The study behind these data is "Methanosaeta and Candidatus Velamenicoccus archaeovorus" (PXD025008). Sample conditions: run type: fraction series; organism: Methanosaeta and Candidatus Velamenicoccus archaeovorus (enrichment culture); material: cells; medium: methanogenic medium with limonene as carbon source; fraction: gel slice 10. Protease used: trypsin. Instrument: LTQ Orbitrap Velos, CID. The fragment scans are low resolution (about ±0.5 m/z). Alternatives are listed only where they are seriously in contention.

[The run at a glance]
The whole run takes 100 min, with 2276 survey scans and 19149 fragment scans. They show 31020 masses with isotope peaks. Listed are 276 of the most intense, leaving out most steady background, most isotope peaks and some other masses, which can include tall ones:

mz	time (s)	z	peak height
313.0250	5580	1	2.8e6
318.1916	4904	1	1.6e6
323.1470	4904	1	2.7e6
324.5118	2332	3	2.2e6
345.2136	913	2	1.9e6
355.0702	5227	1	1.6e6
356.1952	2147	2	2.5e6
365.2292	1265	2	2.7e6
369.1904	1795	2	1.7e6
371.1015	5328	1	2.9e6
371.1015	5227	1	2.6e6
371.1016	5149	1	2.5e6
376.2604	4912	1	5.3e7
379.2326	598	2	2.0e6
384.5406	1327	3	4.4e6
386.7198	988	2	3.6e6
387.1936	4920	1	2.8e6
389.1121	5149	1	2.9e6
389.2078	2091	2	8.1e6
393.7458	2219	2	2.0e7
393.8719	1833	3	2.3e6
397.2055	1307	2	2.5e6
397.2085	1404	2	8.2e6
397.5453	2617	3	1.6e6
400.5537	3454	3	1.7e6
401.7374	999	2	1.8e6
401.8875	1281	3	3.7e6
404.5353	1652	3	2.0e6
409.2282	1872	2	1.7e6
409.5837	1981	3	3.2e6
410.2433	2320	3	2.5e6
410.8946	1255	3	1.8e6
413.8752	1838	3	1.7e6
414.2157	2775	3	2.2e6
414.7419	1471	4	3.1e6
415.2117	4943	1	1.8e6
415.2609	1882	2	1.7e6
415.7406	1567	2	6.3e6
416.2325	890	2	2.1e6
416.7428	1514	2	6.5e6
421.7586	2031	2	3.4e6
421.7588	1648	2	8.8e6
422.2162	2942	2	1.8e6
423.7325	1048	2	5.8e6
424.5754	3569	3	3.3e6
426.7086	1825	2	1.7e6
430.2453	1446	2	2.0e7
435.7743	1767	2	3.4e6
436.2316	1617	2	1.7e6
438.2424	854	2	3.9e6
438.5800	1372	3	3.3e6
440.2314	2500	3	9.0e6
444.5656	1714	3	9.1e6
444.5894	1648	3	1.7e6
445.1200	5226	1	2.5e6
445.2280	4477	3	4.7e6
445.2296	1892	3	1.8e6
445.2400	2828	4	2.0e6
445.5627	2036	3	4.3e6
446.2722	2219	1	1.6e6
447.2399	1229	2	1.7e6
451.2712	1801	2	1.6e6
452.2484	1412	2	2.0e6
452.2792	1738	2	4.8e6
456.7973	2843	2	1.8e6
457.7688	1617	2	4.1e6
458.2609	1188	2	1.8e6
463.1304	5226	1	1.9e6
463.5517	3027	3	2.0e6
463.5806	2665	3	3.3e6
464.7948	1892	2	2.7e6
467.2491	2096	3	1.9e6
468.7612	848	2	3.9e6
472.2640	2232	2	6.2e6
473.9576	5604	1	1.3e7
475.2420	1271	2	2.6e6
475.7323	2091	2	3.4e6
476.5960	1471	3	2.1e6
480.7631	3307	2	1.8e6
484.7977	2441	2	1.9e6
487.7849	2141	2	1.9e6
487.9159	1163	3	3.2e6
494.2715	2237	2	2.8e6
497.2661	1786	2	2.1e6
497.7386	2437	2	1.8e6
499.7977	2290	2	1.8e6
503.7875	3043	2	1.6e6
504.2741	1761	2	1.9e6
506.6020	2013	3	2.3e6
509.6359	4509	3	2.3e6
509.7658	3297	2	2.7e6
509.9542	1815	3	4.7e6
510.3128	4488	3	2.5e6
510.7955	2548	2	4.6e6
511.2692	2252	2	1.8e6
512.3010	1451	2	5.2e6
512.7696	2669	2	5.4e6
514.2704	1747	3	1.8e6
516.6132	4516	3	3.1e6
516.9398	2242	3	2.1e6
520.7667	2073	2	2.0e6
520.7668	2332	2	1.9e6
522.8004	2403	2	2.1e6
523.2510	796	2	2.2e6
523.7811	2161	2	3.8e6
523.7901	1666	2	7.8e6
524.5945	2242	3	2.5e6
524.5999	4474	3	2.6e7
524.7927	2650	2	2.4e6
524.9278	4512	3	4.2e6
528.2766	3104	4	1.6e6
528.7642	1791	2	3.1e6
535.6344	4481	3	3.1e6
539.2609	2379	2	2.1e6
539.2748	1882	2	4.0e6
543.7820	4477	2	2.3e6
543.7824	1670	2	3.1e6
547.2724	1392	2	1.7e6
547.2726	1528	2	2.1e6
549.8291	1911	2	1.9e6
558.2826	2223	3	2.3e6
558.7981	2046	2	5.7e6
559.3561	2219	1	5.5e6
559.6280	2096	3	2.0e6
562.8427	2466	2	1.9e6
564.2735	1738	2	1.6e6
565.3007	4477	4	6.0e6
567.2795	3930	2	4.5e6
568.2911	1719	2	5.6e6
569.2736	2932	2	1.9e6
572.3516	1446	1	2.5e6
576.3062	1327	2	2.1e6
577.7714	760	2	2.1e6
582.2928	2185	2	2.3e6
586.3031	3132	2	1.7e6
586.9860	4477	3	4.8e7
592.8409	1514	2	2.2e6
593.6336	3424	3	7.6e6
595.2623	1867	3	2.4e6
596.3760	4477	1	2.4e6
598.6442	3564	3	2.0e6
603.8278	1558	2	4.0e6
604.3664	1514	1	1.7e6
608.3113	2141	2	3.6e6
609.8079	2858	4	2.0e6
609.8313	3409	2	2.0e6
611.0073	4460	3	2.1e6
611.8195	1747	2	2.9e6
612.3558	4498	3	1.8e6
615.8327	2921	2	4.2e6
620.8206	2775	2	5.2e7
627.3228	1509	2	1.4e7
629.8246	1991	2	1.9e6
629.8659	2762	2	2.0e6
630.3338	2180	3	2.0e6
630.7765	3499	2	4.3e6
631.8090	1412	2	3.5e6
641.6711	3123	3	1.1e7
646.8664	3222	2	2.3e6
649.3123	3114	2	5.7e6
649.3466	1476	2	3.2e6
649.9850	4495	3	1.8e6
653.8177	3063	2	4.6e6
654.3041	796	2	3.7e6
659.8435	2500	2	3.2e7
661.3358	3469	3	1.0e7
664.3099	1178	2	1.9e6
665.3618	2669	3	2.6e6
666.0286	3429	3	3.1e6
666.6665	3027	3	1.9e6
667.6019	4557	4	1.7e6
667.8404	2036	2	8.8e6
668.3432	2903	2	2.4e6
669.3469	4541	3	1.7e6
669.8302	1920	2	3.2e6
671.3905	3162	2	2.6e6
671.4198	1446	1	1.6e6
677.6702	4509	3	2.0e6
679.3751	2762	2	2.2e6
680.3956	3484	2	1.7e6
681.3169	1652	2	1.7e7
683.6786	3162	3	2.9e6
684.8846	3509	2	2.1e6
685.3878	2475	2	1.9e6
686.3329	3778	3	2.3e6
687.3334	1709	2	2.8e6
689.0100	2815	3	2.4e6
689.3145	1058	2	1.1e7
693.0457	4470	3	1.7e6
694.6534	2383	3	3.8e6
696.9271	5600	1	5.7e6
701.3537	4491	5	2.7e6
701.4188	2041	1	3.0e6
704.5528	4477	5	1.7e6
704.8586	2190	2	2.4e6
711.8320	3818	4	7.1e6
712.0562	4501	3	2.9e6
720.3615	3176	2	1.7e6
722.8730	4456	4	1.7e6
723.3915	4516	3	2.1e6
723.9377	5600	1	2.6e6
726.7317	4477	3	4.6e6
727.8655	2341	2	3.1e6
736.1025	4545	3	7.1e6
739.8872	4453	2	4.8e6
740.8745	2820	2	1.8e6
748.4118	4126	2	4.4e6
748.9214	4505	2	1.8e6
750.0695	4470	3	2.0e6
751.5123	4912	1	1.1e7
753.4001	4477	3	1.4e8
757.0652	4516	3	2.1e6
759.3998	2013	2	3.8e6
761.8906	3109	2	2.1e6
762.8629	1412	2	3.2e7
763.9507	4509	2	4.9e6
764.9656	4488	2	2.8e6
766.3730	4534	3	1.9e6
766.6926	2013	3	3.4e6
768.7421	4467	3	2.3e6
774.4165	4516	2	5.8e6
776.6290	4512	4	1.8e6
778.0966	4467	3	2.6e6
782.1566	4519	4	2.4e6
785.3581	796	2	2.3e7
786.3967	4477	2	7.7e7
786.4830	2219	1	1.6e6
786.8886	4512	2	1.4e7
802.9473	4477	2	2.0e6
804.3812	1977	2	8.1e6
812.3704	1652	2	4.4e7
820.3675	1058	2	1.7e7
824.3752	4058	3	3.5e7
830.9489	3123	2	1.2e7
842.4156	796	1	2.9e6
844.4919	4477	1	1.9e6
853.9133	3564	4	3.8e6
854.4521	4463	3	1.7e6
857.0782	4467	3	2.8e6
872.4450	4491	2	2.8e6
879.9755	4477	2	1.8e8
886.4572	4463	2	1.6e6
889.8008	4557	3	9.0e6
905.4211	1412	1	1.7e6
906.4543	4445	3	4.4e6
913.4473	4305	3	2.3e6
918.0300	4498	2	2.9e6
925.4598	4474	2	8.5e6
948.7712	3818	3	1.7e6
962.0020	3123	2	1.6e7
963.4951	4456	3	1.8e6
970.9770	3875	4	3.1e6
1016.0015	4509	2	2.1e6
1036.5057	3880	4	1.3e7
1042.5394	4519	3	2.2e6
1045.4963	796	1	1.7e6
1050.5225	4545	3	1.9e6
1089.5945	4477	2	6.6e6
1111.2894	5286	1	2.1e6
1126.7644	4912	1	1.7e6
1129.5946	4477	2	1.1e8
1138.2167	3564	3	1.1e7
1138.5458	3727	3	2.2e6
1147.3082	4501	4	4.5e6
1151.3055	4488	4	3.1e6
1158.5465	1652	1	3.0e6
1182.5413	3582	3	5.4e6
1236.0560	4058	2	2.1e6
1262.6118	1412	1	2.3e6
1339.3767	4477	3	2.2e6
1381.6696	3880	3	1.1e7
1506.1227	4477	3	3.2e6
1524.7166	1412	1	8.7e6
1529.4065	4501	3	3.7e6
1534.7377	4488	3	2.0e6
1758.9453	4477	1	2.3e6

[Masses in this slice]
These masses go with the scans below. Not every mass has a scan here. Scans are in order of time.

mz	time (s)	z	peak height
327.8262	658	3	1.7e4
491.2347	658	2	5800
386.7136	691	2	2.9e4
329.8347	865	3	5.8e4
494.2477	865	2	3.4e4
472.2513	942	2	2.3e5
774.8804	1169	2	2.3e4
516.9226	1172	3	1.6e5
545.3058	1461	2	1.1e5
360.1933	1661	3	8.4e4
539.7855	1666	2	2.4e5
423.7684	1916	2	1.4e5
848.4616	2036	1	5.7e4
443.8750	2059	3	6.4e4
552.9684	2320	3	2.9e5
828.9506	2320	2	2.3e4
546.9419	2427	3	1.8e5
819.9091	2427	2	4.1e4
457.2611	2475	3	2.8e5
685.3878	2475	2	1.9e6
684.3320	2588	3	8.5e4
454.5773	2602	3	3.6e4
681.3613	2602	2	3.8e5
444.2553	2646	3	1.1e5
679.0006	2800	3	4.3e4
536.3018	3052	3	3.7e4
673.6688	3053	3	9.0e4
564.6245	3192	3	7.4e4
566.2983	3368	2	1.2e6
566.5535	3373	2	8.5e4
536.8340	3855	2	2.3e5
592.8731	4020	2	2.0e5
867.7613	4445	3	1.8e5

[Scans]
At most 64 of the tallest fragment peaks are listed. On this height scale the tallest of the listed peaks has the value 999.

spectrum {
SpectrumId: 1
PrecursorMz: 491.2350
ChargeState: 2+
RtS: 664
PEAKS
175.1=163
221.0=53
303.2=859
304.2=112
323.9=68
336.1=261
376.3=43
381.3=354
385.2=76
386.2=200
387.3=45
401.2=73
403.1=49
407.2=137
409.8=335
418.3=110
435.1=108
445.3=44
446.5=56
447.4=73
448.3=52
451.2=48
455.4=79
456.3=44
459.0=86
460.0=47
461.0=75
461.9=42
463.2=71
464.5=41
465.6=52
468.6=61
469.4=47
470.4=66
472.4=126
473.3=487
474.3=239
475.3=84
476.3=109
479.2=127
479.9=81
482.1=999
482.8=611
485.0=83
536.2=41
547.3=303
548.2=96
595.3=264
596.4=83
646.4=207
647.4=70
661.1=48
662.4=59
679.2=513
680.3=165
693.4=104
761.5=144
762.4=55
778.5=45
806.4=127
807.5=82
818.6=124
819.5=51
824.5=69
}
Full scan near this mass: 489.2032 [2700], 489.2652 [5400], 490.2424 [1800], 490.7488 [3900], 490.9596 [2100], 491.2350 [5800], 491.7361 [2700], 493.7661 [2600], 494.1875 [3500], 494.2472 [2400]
Assignment: YGDVEDKR, near certain, 99%
Labelled peaks: 175.1 y1, 303.2 y2, 418.3 y3, 547.3 y4, 646.4 y5, 761.5 y6, 381.3 y6^2, 409.8 y7^2, 221.0 b2, 336.1 b3, 435.1 b4, 679.2 b6, 401.2 y3-NH3, 407.2 a4, 536.2 a5, 482.1 prec-H2O^2, 548.2 y4 isotope, 647.4 y5 isotope, 680.3 b6 isotope, 762.4 y6 isotope

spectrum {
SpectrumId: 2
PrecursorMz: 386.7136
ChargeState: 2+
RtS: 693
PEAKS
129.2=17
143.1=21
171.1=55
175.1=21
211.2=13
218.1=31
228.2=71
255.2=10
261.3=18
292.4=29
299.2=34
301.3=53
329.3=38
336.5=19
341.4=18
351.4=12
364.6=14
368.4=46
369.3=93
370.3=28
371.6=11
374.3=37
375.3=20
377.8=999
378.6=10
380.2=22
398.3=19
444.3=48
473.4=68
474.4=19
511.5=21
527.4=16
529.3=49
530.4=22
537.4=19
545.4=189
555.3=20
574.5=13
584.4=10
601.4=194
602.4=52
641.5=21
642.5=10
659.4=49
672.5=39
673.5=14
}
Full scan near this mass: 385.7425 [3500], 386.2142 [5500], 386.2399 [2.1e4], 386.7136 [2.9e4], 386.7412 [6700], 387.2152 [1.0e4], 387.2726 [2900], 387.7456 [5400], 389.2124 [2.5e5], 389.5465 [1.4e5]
Assignment: INTPEAK, likely, 65%
Labelled peaks: 218.1 y2, 444.3 y4, 545.4 y5, 659.4 y6, 228.2 b2, 555.3 b5, 641.5 y6-H2O, 301.3 a3, 377.8 prec-H2O^2

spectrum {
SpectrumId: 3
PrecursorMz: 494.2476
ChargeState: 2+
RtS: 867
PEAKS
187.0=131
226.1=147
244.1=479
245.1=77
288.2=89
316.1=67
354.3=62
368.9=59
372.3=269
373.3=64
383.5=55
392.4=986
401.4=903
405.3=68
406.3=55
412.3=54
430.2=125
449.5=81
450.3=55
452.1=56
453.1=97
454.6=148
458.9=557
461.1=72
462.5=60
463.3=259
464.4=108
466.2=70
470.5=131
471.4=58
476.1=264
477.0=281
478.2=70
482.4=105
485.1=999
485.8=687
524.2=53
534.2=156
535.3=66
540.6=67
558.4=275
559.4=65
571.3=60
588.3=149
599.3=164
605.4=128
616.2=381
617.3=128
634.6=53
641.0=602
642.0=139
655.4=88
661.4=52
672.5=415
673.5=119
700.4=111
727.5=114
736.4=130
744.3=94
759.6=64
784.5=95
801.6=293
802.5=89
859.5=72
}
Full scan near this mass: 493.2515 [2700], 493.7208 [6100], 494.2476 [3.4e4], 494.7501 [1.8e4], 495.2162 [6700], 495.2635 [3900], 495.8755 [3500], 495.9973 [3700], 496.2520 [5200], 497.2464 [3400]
Assignment: ADENWKPK, near certain, 99%
Labelled peaks: 244.1 y2, 372.3 y3, 558.4 y4, 672.5 y5, 801.6 y6, 401.4 y6^2, 458.9 y7^2, 187.0 b2, 316.1 b3, 430.2 b4, 616.2 b5, 744.3 b6, 226.1 y2-H2O, 354.3 y3-H2O, 655.4 y5-NH3, 784.5 y6-NH3, 392.4 y6-H2O^2, 412.3 b4-H2O, 288.2 a3, 588.3 a5, 485.1 prec-H2O^2, 373.3 y3 isotope, 559.4 y4 isotope, 617.3 b5 isotope, 673.5 y5 isotope, 802.5 y6 isotope

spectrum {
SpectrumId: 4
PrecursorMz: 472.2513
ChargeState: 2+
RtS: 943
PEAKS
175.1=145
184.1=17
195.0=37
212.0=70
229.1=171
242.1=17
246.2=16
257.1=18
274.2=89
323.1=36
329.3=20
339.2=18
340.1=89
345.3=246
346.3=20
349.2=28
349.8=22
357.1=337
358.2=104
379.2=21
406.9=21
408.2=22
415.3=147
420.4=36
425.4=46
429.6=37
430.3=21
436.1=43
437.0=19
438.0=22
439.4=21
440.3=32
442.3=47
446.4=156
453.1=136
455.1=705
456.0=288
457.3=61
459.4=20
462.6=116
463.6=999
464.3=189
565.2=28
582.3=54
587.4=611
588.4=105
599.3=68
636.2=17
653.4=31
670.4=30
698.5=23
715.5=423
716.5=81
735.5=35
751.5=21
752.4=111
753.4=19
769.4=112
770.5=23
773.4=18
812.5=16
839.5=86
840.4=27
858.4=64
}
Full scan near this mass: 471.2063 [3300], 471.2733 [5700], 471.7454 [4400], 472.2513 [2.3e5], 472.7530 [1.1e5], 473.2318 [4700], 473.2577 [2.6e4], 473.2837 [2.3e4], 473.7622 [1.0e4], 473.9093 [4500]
Assignment: NNQIEAVR, near certain, 99%
Labelled peaks: 175.1 y1, 274.2 y2, 345.3 y3, 587.4 y5, 715.5 y6, 415.3 y7^2, 229.1 b2, 357.1 b3, 599.3 b5, 670.4 b6, 769.4 b7, 698.5 y6-NH3, 212.0 b2-NH3, 340.1 b3-NH3, 453.1 b4-NH3, 582.3 b5-NH3, 653.4 b6-NH3, 751.5 b7-H2O, 752.4 b7-NH3, 463.6 prec-H2O^2, 588.4 y5 isotope, 716.5 y6 isotope, 753.4 b7-NH3 isotope, 770.5 b7 isotope

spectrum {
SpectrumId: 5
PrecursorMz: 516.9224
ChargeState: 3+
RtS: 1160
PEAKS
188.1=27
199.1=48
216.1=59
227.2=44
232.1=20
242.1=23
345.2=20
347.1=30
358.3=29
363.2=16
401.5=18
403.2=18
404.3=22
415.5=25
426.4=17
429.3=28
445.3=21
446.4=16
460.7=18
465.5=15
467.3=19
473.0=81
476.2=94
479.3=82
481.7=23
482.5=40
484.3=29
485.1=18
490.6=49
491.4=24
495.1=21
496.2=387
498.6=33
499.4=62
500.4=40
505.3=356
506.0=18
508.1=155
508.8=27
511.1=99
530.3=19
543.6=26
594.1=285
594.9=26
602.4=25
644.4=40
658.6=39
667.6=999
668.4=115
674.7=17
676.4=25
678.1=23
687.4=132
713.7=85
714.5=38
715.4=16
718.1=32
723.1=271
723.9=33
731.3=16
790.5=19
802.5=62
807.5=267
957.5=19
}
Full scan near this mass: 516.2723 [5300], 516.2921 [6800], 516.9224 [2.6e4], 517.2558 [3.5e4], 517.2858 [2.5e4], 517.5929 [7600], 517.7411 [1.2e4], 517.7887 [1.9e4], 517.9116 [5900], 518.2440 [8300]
Assignment: NTFTKPEEAKPEAS, near certain, 99%
Labelled peaks: 602.4 y6, 731.3 y7, 594.1 y11^2, 667.6 y12^2, 718.1 y13^2, 216.1 b2, 473.0 y13-H2O^3, 199.1 b2-NH3, 188.1 a2, 479.3 y9^2 or y13^3, 511.1 prec-H2O^3

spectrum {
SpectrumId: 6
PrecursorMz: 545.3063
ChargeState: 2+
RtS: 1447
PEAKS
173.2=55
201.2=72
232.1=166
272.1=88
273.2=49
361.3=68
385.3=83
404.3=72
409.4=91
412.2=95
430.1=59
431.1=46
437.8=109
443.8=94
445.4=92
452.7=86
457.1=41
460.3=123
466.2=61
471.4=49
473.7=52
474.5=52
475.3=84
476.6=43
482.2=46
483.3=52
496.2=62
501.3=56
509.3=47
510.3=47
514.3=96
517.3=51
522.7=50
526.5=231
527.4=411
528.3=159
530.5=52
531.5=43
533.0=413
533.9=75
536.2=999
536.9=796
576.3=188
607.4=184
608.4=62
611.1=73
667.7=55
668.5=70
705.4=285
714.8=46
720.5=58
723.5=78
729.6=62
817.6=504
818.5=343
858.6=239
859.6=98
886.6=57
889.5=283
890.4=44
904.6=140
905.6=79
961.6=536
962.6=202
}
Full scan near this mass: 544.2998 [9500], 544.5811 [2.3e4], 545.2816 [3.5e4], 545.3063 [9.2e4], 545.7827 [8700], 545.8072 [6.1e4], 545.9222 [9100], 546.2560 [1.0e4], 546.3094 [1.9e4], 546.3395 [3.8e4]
Assignment: KGSPLFVEGR, near certain, 99%
Labelled peaks: 361.3 y3, 460.3 y4, 607.4 y5, 720.5 y6, 817.6 y7, 409.4 y7^2, 904.6 y8, 961.6 y9, 273.2 b3, 483.3 b5, 729.6 b7, 858.6 b8, 886.6 y8-H2O, 536.2 prec-H2O^2, 608.4 y5 isotope, 818.5 y7 isotope, 859.6 b8 isotope, 905.6 y8 isotope, 962.6 y9 isotope

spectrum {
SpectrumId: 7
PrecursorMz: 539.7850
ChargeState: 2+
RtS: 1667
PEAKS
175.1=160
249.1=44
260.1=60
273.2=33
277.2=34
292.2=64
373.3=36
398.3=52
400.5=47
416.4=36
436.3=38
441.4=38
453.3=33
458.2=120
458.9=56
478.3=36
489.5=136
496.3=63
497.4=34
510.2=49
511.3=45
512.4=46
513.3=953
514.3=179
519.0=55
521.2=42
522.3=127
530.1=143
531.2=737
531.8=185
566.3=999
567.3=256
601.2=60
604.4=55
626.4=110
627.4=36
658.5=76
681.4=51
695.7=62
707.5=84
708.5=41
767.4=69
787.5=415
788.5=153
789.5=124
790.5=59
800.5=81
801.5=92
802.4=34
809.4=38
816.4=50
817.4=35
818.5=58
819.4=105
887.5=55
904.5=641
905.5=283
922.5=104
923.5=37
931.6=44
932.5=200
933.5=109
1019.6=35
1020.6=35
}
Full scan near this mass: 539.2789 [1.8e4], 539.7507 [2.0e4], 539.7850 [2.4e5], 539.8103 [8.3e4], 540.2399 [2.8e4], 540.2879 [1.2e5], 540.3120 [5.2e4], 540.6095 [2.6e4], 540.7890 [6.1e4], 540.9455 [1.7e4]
Assignment: RIQDLYDR, near certain, 98%
Labelled peaks: 175.1 y1, 453.3 y3, 566.3 y4, 681.4 y5, 809.4 y6, 922.5 y7, 398.3 b3, 513.3 b4, 626.4 b5, 789.5 b6, 904.5 b7, 273.2 y2-NH3, 496.3 b4-NH3, 887.5 b7-NH3, 531.2 prec-H2O^2, 514.3 b4 isotope, 567.3 y4 isotope, 627.4 b5 isotope, 790.5 b6 isotope, 923.5 y7 isotope

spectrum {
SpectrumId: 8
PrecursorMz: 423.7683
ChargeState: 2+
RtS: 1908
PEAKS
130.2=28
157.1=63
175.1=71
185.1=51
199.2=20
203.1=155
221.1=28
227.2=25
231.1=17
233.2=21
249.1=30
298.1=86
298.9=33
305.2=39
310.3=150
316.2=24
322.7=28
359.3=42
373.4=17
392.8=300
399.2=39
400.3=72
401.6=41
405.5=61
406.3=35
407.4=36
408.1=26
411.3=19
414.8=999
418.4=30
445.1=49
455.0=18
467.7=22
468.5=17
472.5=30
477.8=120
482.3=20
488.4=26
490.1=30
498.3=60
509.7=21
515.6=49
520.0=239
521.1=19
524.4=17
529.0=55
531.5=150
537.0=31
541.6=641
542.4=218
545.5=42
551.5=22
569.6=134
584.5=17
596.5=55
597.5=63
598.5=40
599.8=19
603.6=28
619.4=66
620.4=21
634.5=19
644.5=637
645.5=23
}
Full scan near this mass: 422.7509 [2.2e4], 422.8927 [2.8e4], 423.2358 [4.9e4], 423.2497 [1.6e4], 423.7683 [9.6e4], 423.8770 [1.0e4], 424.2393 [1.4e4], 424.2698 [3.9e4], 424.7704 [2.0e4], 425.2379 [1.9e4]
Assignment: TTLLLTGK, near certain, 98%
Labelled peaks: 305.2 y3, 418.4 y4, 531.5 y5, 644.5 y6, 203.1 b2, 316.2 b3, 130.2 y1-NH3, 400.3 y4-H2O, 185.1 b2-H2O, 298.1 b3-H2O, 175.1 a2, 414.8 prec-H2O^2, 645.5 y6 isotope

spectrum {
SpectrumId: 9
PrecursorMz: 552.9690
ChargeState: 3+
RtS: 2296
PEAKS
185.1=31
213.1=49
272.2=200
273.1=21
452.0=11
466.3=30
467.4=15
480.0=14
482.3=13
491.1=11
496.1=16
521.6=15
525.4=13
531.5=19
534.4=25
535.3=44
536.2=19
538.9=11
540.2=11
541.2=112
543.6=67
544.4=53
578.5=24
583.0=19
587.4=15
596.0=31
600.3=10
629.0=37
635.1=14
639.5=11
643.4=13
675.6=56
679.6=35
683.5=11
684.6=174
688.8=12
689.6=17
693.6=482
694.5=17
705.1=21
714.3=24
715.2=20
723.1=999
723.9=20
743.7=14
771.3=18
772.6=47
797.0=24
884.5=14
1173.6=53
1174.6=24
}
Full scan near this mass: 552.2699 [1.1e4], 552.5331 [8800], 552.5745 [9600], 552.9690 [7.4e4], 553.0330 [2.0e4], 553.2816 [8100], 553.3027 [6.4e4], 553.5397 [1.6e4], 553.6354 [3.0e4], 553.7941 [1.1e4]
Assignment: IVSTTIQEEIRDPR, near certain, 99%
Labelled peaks: 578.5 y9^2, 629.0 y10^2, 679.6 y11^2, 723.1 y12^2, 772.6 y13^2, 213.1 b2, 693.6 b12^2, 684.6 b12-H2O^2, 185.1 a2, 272.2 y2 or a3

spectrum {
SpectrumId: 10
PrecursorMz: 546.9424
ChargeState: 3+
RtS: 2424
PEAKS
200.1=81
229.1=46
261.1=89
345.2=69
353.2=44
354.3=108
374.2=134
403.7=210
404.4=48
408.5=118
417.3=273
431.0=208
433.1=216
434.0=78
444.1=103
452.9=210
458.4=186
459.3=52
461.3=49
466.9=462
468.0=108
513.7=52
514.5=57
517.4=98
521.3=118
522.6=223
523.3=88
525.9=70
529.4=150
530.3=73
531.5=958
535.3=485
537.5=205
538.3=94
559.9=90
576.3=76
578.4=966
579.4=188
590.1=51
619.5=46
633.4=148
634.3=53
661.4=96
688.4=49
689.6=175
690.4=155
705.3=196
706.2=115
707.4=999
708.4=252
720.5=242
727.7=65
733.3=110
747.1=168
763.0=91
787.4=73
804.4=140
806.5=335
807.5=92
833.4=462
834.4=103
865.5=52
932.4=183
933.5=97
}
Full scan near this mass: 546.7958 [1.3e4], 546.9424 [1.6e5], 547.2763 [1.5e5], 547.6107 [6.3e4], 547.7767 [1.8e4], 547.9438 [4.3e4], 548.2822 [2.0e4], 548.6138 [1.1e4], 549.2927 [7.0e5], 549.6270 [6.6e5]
Assignment: AKFNDEQVEGFINK, near certain, 99%
Labelled peaks: 261.1 y2, 374.2 y3, 521.3 y4, 578.4 y5, 707.4 y6, 354.3 y6^2, 806.5 y7, 403.7 y7^2, 590.1 y10^2, 720.5 y12^2, 200.1 b2, 461.3 b4, 576.3 b5, 705.3 b6, 353.2 b6^2, 833.4 b7, 417.3 b7^2, 932.4 b8, 466.9 b8^2, 531.5 b9^2, 559.9 b10^2, 633.4 b11^2, 747.1 b13^2, 579.4 y5 isotope, 706.2 b6 isotope, 708.4 y6 isotope, 807.5 y7 isotope, 834.4 b7 isotope, 933.5 b8 isotope

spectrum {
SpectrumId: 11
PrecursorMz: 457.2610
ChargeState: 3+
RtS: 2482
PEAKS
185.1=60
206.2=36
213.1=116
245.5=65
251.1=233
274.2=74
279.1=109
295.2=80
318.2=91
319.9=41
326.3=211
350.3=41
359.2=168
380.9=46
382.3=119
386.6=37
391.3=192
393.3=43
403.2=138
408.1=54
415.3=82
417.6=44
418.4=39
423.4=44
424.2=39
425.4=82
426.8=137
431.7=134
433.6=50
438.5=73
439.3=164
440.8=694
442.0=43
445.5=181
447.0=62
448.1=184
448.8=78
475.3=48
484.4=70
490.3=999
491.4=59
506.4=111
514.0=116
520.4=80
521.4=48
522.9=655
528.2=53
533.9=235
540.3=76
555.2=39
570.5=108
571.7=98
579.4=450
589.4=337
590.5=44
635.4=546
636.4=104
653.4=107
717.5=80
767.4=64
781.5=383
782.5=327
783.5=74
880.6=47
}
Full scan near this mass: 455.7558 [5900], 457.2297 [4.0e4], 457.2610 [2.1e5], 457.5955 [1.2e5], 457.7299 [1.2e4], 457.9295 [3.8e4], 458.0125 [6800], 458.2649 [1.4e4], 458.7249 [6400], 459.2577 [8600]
Assignment: VLIPTEQVSEVR, near certain, 99%
Labelled peaks: 274.2 y2, 403.2 y3, 490.3 y4, 589.4 y5, 295.2 y5^2, 717.5 y6, 359.2 y6^2, 522.9 y9^2, 579.4 y10^2, 213.1 b2, 326.3 b3, 423.4 b4, 653.4 b6, 781.5 b7, 391.3 b7^2, 880.6 b8, 440.8 b8^2, 484.4 b9^2, 514.0 y9-H2O^2, 570.5 y10-H2O^2, 506.4 b5-H2O, 318.2 b6-H2O^2, 382.3 b7-H2O^2, 475.3 b9-H2O^2, 185.1 a2, 635.4 b6-H2O or y11^2, 491.4 y4 isotope, 590.5 y5 isotope

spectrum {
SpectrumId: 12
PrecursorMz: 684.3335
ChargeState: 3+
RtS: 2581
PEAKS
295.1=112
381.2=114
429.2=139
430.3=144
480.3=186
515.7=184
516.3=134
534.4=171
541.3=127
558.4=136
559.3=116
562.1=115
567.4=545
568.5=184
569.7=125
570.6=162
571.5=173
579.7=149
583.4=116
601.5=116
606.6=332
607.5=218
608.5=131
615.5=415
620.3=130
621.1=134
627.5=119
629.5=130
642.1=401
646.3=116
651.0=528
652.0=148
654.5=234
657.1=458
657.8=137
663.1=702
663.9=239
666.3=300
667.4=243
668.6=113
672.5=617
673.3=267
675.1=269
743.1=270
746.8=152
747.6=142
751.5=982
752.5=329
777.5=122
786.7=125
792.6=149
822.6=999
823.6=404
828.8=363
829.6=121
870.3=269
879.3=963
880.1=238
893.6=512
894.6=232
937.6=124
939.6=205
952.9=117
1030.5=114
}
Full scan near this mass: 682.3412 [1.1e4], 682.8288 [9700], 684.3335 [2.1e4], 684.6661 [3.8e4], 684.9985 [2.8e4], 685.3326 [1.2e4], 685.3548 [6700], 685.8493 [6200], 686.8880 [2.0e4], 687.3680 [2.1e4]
Assignment: M(+15.99)M(+15.99)TYLKDDQAAALSVYAK, near certain, 99%
Labelled peaks: 381.2 y3, 480.3 y4, 567.4 y5, 751.5 y7, 822.6 y8, 893.6 y9, 828.8 y15^2, 879.3 y16^2, 295.1 b2, 672.5 b5, 1030.5 b8, 615.5 b10^2, 651.0 b11^2, 743.1 b13^2, 786.7 b14^2, 541.3 b4-H2O, 777.5 b14-H2O^2, 952.9 b17^2 or y17^2, 568.5 y5 isotope, 752.5 y7 isotope, 823.6 y8 isotope, 894.6 y9 isotope

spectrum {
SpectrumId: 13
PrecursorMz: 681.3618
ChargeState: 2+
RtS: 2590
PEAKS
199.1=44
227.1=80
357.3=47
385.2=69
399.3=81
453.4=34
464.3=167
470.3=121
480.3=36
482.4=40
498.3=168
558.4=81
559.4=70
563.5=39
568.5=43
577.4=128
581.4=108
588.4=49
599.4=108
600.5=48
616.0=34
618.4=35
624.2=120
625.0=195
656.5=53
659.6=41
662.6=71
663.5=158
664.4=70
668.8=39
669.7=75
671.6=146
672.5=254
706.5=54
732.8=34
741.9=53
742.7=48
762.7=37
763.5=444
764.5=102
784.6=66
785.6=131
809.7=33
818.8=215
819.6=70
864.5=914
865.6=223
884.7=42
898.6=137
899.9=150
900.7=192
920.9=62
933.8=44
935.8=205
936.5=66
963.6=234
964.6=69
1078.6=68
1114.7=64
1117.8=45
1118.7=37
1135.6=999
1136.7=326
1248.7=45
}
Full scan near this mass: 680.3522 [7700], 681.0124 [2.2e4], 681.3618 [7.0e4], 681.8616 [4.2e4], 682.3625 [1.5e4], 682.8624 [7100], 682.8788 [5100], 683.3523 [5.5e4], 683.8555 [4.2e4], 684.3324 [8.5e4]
Assignment: ILGDVTGEISETK, near certain, 99%
Labelled peaks: 464.3 y4, 577.4 y5, 706.5 y6, 763.5 y7, 864.5 y8, 963.6 y9, 482.4 y9^2, 1078.6 y10, 1135.6 y11, 568.5 y11^2, 1248.7 y12, 625.0 y12^2, 227.1 b2, 399.3 b4, 498.3 b5, 599.4 b6, 656.5 b7, 785.6 b8, 898.6 b9, 1114.7 b11, 480.3 b5-H2O, 581.4 b6-H2O, 672.5 prec-H2O^2, 600.5 b6 isotope, 764.5 y7 isotope, 865.6 y8 isotope, 964.6 y9 isotope, 1136.7 y11 isotope

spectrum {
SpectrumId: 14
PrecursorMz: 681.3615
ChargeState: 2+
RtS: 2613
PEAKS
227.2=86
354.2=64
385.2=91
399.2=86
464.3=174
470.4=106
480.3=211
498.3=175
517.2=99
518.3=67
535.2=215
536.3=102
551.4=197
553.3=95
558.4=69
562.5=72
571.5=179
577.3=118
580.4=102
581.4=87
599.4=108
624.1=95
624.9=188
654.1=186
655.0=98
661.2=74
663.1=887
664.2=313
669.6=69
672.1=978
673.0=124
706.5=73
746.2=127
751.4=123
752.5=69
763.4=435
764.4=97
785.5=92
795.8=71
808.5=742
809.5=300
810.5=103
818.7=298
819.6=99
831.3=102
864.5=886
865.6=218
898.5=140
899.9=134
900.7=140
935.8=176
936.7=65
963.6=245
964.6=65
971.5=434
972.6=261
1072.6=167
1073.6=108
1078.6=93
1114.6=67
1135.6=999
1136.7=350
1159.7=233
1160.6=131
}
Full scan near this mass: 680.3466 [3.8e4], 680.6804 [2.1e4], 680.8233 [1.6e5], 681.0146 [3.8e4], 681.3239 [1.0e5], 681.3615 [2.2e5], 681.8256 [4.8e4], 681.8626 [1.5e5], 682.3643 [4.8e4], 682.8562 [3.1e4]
The same precursor as scan 13 and at about the same time. Recurring here: that scan's y5, y6, y7, y8, y9, y10, y11 and y12^2.
Assignment: ILGDVTGEISETK, near certain, 99%
Labelled peaks: 464.3 y4, 577.3 y5, 706.5 y6, 763.4 y7, 864.5 y8, 963.6 y9, 1078.6 y10, 1135.6 y11, 624.9 y12^2, 227.2 b2, 399.2 b4, 498.3 b5, 599.4 b6, 785.5 b8, 898.5 b9, 1114.6 b11, 480.3 b5-H2O, 470.4 a5, 672.1 prec-H2O^2, 764.4 y7 isotope, 865.6 y8 isotope, 964.6 y9 isotope, 1136.7 y11 isotope

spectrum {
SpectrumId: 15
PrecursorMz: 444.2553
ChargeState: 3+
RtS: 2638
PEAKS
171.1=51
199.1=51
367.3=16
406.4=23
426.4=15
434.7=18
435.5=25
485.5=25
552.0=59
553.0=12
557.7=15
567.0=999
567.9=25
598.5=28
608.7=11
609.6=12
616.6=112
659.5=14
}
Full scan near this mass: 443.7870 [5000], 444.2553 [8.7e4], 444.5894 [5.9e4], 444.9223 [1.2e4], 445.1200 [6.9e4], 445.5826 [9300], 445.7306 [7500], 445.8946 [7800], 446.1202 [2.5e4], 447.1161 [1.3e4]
Assignment: VVYSHFPIQLK, very likely, 90%
Labelled peaks: 598.5 y5, 485.5 y8^2, 567.0 y9^2, 616.6 y10^2, 199.1 b2, 171.1 a2

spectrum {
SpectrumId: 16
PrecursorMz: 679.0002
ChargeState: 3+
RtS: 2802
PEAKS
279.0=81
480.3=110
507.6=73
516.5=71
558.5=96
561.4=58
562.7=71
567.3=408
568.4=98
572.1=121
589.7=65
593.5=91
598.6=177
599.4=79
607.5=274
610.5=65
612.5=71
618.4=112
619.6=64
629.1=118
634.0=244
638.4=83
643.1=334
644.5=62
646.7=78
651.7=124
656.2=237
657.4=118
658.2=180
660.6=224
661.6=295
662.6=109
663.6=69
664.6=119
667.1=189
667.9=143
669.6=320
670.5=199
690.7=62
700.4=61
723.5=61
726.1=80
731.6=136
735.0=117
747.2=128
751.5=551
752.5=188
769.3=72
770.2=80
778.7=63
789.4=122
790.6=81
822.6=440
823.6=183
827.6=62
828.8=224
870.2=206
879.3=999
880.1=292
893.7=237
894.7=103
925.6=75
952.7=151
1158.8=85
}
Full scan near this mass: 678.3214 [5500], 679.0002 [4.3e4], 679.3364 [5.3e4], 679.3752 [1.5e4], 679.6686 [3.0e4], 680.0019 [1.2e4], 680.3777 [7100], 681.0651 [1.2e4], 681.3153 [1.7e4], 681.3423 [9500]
Relative to scan 12, the neutral mass is about 16.00 Da lighter. The peaks in common include scan 12's y4, y5, y7, y8, y9, y15^2 and y16^2. Moved by the same mass, divided by the ion's charge: that scan's b2 to 279.0, b5 to 656.2, b10^2 to 607.5, b11^2 to 643.1, b13^2 to 735.0.
Assignment: MM(+15.99)TYLKDDQAAALSVYAK, toss-up, 50%; or M(+15.99)MTYLKDDQAAALSVYAK, toss-up, 45%
The peaks do not settle the modification site.
Labelled peaks (top candidate): 480.3 y4, 567.3 y5, 751.5 y7, 822.6 y8, 893.7 y9, 690.7 y13^2, 747.2 y14^2, 828.8 y15^2, 879.3 y16^2, 952.7 y17^2, 279.0 b2, 656.2 b5, 572.1 b9^2, 607.5 b10^2, 643.1 b11^2, 735.0 b13^2, 778.7 b14^2, 870.2 y16-H2O^2, 638.4 b5-H2O, 598.6 b10-H2O^2, 634.0 b11-H2O^2, 669.6 b12-H2O^2, 726.1 b13-H2O^2, 568.4 y5 isotope, 657.4 b5 isotope, 752.5 y7 isotope, 823.6 y8 isotope, 894.7 y9 isotope

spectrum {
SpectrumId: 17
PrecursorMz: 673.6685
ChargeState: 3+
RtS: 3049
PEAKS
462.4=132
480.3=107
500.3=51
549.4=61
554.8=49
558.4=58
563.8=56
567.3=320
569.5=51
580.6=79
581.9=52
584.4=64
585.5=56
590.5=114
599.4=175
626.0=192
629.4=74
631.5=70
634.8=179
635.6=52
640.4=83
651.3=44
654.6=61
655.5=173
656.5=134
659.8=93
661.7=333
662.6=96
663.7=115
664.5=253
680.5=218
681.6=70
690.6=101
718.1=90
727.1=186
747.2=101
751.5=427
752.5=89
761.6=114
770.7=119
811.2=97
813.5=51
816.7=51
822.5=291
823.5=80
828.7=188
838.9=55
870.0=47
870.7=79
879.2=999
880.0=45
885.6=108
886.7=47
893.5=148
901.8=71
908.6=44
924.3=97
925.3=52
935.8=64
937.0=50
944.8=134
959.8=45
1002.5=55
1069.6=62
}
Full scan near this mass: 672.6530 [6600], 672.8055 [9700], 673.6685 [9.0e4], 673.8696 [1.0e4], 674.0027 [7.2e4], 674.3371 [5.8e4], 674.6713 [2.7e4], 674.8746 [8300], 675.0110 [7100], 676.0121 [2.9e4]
Relative to scan 12, this peptide measures about 31.99 Da lighter. Recurring here: scan 12's y4, y5, y7, y8, y9, y15^2 and y16^2. Shifted by that mass, divided by the ion's charge: scan 12's b5 to 640.4, b10^2 to 599.4, b11^2 to 634.8, b13^2 to 727.1, b14^2 to 770.7.
Assignment: MMTYLKDDQAAALSVYAK, near certain, 99%
Labelled peaks: 480.3 y4, 567.3 y5, 680.5 y6, 751.5 y7, 822.5 y8, 893.5 y9, 690.6 y13^2, 747.2 y14^2, 828.7 y15^2, 879.2 y16^2, 944.8 y17^2, 640.4 b5, 563.8 b9^2, 599.4 b10^2, 634.8 b11^2, 727.1 b13^2, 770.7 b14^2, 549.4 y5-H2O, 590.5 b10-H2O^2, 626.0 b11-H2O^2, 761.6 b14-H2O^2, 681.6 y6 isotope, 752.5 y7 isotope, 823.5 y8 isotope

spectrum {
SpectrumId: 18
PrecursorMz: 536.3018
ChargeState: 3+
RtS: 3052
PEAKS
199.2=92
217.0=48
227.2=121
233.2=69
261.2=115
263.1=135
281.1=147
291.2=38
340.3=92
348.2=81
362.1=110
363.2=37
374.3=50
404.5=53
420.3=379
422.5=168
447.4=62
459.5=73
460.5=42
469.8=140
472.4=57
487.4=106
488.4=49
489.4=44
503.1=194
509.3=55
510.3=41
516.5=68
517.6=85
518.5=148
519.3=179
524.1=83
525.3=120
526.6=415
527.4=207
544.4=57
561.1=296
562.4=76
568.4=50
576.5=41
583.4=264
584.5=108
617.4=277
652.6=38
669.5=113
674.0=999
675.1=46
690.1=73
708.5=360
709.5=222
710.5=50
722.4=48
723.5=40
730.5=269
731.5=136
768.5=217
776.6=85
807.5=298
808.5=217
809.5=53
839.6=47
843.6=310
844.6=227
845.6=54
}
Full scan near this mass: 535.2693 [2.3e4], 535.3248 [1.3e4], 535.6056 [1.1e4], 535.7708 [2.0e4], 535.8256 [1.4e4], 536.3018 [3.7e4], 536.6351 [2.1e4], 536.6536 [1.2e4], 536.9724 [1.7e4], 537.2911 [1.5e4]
Assignment: not identified

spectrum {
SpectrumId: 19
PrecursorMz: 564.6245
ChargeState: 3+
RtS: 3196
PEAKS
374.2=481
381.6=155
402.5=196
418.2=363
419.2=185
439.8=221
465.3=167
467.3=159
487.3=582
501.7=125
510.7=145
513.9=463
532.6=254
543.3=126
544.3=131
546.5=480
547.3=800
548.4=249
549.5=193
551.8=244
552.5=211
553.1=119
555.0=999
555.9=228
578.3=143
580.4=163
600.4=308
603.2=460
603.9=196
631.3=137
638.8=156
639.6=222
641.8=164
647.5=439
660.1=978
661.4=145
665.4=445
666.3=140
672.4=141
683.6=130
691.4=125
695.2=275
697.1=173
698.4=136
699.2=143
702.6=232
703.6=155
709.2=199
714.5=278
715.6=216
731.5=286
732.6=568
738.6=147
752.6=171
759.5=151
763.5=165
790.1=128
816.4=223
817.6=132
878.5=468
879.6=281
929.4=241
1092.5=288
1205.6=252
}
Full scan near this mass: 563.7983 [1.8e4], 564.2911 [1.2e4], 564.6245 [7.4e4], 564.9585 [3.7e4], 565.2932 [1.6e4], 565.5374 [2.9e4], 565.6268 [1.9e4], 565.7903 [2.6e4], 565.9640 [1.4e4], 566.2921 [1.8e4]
Assignment: TDDVLQQEYILAQR, very likely, 90%
Labelled peaks: 374.2 y3, 487.3 y4, 600.4 y5, 763.5 y6, 510.7 y8^2, 631.3 y10^2, 738.6 y12^2, 544.3 b5, 929.4 b8, 465.3 b8^2, 1092.5 b9, 546.5 b9^2, 1205.6 b10, 603.2 b10^2, 660.1 b11^2, 759.5 b13^2

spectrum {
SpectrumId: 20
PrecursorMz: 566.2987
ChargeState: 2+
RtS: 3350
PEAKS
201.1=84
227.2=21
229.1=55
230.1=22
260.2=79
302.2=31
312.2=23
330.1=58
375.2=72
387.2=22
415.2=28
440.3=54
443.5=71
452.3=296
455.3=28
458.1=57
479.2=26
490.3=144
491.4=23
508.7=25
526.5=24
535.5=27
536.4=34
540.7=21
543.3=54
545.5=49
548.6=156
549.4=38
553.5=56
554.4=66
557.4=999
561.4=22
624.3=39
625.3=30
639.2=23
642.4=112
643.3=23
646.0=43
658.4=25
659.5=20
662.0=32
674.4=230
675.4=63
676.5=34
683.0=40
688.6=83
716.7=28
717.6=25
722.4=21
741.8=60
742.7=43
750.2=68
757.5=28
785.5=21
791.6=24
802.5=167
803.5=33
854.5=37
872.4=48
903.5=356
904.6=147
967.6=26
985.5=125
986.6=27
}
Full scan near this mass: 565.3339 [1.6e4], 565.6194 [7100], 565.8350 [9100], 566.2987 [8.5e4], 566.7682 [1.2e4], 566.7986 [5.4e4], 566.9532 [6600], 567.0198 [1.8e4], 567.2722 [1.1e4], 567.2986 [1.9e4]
Assignment: DLTQLADDIK, near certain, 99%
Labelled peaks: 260.2 y2, 375.2 y3, 490.3 y4, 674.4 y6, 802.5 y7, 903.5 y8, 452.3 y8^2, 229.1 b2, 330.1 b3, 642.4 b6, 757.5 b7, 872.4 b8, 985.5 b9, 785.5 y7-NH3, 312.2 b3-H2O, 440.3 b4-H2O, 624.3 b6-H2O, 854.5 b8-H2O, 967.6 b9-H2O, 201.1 a2, 302.2 a3, 557.4 prec-H2O^2, 491.4 y4 isotope, 643.3 b6 isotope, 675.4 y6 isotope, 803.5 y7 isotope, 904.6 y8 isotope, 986.6 b9 isotope

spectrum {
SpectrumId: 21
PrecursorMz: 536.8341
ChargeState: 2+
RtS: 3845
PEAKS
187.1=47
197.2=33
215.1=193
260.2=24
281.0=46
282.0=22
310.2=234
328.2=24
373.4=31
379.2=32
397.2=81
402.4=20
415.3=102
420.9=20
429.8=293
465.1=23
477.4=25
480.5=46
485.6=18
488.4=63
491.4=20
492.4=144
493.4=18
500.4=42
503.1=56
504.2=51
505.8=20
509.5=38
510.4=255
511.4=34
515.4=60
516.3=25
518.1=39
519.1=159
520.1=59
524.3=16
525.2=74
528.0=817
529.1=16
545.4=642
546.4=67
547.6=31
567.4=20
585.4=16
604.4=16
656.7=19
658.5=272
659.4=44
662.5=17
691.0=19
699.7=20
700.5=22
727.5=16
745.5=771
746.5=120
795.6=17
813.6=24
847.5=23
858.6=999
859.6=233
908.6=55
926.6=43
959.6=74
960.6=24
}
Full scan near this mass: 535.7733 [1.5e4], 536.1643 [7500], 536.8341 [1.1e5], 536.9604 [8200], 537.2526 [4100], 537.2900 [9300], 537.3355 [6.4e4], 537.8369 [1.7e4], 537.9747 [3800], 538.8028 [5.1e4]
Assignment: LTISLGDIIK, near certain, 99%
Labelled peaks: 260.2 y2, 488.4 y4, 545.4 y5, 658.5 y6, 745.5 y7, 858.6 y8, 429.8 y8^2, 959.6 y9, 215.1 b2, 328.2 b3, 415.3 b4, 585.4 b6, 700.5 b7, 813.6 b8, 926.6 b9, 197.2 b2-H2O, 310.2 b3-H2O, 397.2 b4-H2O, 510.4 b5-H2O, 567.4 b6-H2O, 908.6 b9-H2O, 187.1 a2, 500.4 a5, 528.0 prec-H2O^2, 511.4 b5-H2O isotope, 546.4 y5 isotope, 659.4 y6 isotope, 746.5 y7 isotope, 859.6 y8 isotope, 960.6 y9 isotope

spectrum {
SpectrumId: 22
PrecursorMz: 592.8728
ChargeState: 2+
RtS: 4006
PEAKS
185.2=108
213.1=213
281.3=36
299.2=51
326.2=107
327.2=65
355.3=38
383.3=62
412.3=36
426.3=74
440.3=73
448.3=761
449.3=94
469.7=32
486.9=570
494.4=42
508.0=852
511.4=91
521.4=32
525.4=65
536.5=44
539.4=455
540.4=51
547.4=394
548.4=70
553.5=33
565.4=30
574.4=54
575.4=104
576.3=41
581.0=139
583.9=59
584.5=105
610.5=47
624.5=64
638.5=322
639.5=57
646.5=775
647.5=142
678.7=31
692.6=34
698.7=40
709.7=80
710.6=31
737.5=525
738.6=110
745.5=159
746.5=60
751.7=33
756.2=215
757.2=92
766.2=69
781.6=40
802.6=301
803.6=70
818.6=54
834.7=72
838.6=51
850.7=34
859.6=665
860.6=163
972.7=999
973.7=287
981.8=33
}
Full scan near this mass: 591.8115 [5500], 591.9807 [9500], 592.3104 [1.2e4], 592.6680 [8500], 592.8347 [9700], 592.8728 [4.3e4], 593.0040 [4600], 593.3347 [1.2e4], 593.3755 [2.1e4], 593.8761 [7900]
Assignment: LVLGGVVVPFGK, near certain, 99%
Labelled peaks: 448.3 y4, 547.4 y5, 646.5 y6, 745.5 y7, 802.6 y8, 859.6 y9, 972.7 y10, 486.9 y10^2, 536.5 y11^2, 213.1 b2, 326.2 b3, 383.3 b4, 440.3 b5, 539.4 b6, 638.5 b7, 737.5 b8, 834.7 b9, 981.8 b10, 521.4 b6-H2O, 185.2 a2, 355.3 a4, 412.3 a5, 511.4 a6, 449.3 y4 isotope, 540.4 b6 isotope, 548.4 y5 isotope, 639.5 b7 isotope, 647.5 y6 isotope, 738.6 b8 isotope, 746.5 y7 isotope, 803.6 y8 isotope, 860.6 y9 isotope, 973.7 y10 isotope

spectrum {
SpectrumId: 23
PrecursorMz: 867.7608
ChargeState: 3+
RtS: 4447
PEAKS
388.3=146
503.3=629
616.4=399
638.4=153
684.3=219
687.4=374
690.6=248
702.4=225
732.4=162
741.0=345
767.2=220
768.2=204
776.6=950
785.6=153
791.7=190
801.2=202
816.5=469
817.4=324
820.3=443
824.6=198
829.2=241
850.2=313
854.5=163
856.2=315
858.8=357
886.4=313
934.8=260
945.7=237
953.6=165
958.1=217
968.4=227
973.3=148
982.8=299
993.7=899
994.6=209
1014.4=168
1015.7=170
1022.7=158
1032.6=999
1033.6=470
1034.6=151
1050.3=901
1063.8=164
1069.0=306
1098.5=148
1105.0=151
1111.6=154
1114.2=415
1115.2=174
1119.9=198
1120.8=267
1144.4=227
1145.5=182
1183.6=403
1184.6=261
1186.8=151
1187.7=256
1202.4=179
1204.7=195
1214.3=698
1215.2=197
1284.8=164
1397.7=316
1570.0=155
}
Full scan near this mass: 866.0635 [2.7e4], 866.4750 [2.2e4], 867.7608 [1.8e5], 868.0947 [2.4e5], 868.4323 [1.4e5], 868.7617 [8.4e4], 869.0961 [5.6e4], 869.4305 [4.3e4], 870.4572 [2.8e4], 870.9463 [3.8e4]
Assignment: LIEGGWDDPSITITASEEAIDNVR, near certain, 99%
Labelled peaks: 388.3 y3, 503.3 y4, 616.4 y5, 687.4 y6, 816.5 y7, 1032.6 y9, 1204.7 y11, 858.8 y16^2, 886.4 b8, 1183.6 b11, 1284.8 b12, 1397.7 b13, 785.6 b15^2, 829.2 b16^2, 958.1 b18^2, 993.7 b19^2, 1050.3 b20^2, 1214.3 b23^2, 1014.4 y9-H2O, 638.4 b6-H2O, 690.6 b13-H2O^2, 741.0 b14-H2O^2, 776.6 b15-H2O^2, 1033.6 y9 isotope, 1184.6 b11 isotope

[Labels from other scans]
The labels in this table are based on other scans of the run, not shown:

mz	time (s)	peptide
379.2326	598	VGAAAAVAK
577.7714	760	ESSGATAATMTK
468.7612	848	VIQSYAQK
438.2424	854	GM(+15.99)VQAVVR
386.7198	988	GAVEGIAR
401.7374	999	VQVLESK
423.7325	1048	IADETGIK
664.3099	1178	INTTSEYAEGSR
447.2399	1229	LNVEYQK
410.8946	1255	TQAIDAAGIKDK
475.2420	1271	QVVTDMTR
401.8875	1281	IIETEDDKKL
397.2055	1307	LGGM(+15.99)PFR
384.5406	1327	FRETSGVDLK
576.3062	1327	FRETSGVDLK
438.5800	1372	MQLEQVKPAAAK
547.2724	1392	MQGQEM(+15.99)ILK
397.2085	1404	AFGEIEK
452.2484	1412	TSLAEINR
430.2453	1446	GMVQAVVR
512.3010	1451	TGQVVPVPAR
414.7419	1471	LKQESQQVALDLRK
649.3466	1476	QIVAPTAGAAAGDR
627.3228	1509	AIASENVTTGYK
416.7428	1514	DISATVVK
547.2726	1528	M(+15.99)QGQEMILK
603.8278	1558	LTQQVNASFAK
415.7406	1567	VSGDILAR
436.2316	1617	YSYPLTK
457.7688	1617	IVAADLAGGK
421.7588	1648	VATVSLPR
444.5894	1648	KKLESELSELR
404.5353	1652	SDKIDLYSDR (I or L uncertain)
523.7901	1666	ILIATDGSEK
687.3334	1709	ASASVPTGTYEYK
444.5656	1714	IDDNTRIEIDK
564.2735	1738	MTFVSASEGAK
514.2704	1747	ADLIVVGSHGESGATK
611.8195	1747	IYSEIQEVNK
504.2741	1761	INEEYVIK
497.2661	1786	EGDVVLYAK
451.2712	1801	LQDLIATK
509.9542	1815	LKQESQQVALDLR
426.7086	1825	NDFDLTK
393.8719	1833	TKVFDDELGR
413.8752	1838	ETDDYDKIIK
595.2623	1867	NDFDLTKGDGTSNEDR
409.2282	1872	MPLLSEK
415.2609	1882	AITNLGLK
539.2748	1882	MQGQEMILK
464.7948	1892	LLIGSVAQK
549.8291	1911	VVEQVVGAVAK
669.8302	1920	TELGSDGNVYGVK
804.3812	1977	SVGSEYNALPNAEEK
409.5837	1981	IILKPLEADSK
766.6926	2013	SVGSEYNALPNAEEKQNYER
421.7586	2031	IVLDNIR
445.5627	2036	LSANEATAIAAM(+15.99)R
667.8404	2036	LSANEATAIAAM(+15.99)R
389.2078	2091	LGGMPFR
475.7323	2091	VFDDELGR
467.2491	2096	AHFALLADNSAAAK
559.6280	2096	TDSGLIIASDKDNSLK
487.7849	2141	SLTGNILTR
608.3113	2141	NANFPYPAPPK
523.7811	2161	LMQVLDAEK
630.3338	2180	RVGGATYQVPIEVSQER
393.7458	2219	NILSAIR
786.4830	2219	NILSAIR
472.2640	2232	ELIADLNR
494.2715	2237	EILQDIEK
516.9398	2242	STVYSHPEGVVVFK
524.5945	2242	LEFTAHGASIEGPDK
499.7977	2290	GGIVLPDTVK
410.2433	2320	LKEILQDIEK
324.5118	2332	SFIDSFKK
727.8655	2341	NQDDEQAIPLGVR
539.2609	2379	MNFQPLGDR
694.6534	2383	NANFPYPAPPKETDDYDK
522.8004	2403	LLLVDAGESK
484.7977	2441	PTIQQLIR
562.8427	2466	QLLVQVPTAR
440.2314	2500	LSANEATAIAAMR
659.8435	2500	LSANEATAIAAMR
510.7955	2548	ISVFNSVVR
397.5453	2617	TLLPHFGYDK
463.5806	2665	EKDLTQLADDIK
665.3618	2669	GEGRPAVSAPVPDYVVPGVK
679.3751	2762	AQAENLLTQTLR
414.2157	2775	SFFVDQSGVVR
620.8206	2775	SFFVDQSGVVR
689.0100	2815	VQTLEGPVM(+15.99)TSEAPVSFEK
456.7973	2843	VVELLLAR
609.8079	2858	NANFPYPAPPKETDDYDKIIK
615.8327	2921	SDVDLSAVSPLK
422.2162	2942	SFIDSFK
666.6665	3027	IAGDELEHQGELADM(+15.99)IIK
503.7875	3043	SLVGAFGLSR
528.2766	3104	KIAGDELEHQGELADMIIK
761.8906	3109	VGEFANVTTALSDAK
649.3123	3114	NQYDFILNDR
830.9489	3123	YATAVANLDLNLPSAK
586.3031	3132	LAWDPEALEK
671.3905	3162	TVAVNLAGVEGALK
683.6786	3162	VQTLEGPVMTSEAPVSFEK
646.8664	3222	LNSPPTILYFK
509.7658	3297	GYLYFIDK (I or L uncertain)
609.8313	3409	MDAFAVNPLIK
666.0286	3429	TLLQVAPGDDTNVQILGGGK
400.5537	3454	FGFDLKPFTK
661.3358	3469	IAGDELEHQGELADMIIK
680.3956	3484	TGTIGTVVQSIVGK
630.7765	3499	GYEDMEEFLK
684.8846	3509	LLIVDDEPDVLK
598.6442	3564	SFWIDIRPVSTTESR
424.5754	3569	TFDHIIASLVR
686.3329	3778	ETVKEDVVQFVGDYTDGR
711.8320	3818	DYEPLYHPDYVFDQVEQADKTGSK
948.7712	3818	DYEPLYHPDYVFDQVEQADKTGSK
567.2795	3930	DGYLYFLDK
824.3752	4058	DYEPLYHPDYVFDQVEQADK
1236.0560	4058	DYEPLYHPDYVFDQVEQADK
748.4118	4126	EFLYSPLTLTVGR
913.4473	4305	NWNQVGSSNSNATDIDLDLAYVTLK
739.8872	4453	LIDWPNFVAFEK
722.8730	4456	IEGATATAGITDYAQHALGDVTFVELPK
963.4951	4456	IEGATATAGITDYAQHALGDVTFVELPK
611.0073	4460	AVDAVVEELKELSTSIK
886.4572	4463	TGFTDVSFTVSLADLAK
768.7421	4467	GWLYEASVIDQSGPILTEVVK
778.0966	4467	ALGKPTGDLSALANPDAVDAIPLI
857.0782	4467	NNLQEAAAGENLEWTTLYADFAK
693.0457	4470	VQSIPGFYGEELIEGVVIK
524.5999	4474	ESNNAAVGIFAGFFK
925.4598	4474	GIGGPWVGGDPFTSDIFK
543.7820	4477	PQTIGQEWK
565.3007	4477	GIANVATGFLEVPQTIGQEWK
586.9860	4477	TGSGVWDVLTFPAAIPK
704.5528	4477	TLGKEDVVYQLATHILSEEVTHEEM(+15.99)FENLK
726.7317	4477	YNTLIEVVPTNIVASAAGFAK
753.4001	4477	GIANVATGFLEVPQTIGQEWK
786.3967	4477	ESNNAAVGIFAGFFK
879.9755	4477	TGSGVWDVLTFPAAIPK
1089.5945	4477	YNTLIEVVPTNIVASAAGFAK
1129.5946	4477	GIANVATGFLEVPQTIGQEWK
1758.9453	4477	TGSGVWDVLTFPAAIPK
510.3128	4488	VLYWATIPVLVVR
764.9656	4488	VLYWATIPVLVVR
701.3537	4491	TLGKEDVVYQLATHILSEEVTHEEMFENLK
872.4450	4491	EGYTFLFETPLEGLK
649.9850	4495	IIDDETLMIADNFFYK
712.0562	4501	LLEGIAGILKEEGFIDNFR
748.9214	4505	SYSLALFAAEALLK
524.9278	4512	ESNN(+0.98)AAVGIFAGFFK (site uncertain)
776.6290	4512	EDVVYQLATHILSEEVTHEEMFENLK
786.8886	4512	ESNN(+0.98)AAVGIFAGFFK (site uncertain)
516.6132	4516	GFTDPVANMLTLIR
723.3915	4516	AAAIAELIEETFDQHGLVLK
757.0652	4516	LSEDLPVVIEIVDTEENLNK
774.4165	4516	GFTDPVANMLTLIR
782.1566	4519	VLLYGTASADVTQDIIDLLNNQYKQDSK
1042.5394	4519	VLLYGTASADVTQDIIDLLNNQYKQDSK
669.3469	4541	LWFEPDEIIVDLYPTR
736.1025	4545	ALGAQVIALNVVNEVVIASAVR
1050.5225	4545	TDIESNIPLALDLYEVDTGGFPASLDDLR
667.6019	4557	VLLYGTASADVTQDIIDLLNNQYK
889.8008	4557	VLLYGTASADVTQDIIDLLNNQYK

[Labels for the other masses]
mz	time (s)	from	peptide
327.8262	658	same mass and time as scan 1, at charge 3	YGDVEDKR
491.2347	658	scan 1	YGDVEDKR
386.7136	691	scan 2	INTPEAK (uncertain)
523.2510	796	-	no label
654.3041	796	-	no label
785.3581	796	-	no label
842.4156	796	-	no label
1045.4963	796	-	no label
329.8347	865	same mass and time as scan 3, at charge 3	ADENWKPK
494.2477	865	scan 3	ADENWKPK
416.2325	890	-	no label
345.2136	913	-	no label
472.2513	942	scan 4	NNQIEAVR
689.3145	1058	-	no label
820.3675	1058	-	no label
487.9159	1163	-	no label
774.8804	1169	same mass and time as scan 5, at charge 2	NTFTKPEEAKPEAS
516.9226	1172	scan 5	NTFTKPEEAKPEAS
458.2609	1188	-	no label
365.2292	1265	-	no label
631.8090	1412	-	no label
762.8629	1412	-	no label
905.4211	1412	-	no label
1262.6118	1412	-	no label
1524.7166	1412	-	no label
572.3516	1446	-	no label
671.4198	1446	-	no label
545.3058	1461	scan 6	KGSPLFVEGR
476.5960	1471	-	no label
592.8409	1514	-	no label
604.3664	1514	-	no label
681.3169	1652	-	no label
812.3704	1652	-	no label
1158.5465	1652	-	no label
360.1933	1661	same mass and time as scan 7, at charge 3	RIQDLYDR
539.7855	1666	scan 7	RIQDLYDR
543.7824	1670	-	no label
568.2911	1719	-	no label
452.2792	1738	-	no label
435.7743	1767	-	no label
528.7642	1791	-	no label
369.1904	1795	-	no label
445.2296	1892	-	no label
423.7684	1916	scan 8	TTLLLTGK
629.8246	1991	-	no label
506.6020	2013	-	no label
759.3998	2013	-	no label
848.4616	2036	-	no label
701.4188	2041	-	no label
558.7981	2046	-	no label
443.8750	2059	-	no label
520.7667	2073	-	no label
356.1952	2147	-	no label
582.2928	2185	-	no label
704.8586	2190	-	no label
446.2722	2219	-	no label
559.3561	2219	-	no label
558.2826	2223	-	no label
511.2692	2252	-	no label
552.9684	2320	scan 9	IVSTTIQEEIRDPR
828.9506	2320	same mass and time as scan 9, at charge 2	IVSTTIQEEIRDPR
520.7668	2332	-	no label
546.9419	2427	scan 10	AKFNDEQVEGFINK
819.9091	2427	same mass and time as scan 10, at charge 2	AKFNDEQVEGFINK
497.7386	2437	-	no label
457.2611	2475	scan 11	VLIPTEQVSEVR
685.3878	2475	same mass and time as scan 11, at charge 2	VLIPTEQVSEVR
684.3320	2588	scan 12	M(+15.99)M(+15.99)TYLKDDQAAALSVYAK
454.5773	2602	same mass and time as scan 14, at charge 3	ILGDVTGEISETK
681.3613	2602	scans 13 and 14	ILGDVTGEISETK
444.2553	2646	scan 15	VVYSHFPIQLK
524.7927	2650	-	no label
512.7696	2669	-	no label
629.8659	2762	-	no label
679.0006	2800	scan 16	MM(+15.99)TYLKDDQAAALSVYAK (site uncertain)
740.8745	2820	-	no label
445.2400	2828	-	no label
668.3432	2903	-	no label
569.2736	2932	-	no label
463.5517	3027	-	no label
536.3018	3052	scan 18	no label
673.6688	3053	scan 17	MMTYLKDDQAAALSVYAK
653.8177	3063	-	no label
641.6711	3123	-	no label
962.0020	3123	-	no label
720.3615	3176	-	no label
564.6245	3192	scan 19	TDDVLQQEYILAQR
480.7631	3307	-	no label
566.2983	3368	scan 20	DLTQLADDIK
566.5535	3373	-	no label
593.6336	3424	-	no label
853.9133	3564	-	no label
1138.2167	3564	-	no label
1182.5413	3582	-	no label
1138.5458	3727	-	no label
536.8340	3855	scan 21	LTISLGDIIK
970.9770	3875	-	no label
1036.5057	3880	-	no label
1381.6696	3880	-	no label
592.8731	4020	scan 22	LVLGGVVVPFGK
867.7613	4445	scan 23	LIEGGWDDPSITITASEEAIDNVR
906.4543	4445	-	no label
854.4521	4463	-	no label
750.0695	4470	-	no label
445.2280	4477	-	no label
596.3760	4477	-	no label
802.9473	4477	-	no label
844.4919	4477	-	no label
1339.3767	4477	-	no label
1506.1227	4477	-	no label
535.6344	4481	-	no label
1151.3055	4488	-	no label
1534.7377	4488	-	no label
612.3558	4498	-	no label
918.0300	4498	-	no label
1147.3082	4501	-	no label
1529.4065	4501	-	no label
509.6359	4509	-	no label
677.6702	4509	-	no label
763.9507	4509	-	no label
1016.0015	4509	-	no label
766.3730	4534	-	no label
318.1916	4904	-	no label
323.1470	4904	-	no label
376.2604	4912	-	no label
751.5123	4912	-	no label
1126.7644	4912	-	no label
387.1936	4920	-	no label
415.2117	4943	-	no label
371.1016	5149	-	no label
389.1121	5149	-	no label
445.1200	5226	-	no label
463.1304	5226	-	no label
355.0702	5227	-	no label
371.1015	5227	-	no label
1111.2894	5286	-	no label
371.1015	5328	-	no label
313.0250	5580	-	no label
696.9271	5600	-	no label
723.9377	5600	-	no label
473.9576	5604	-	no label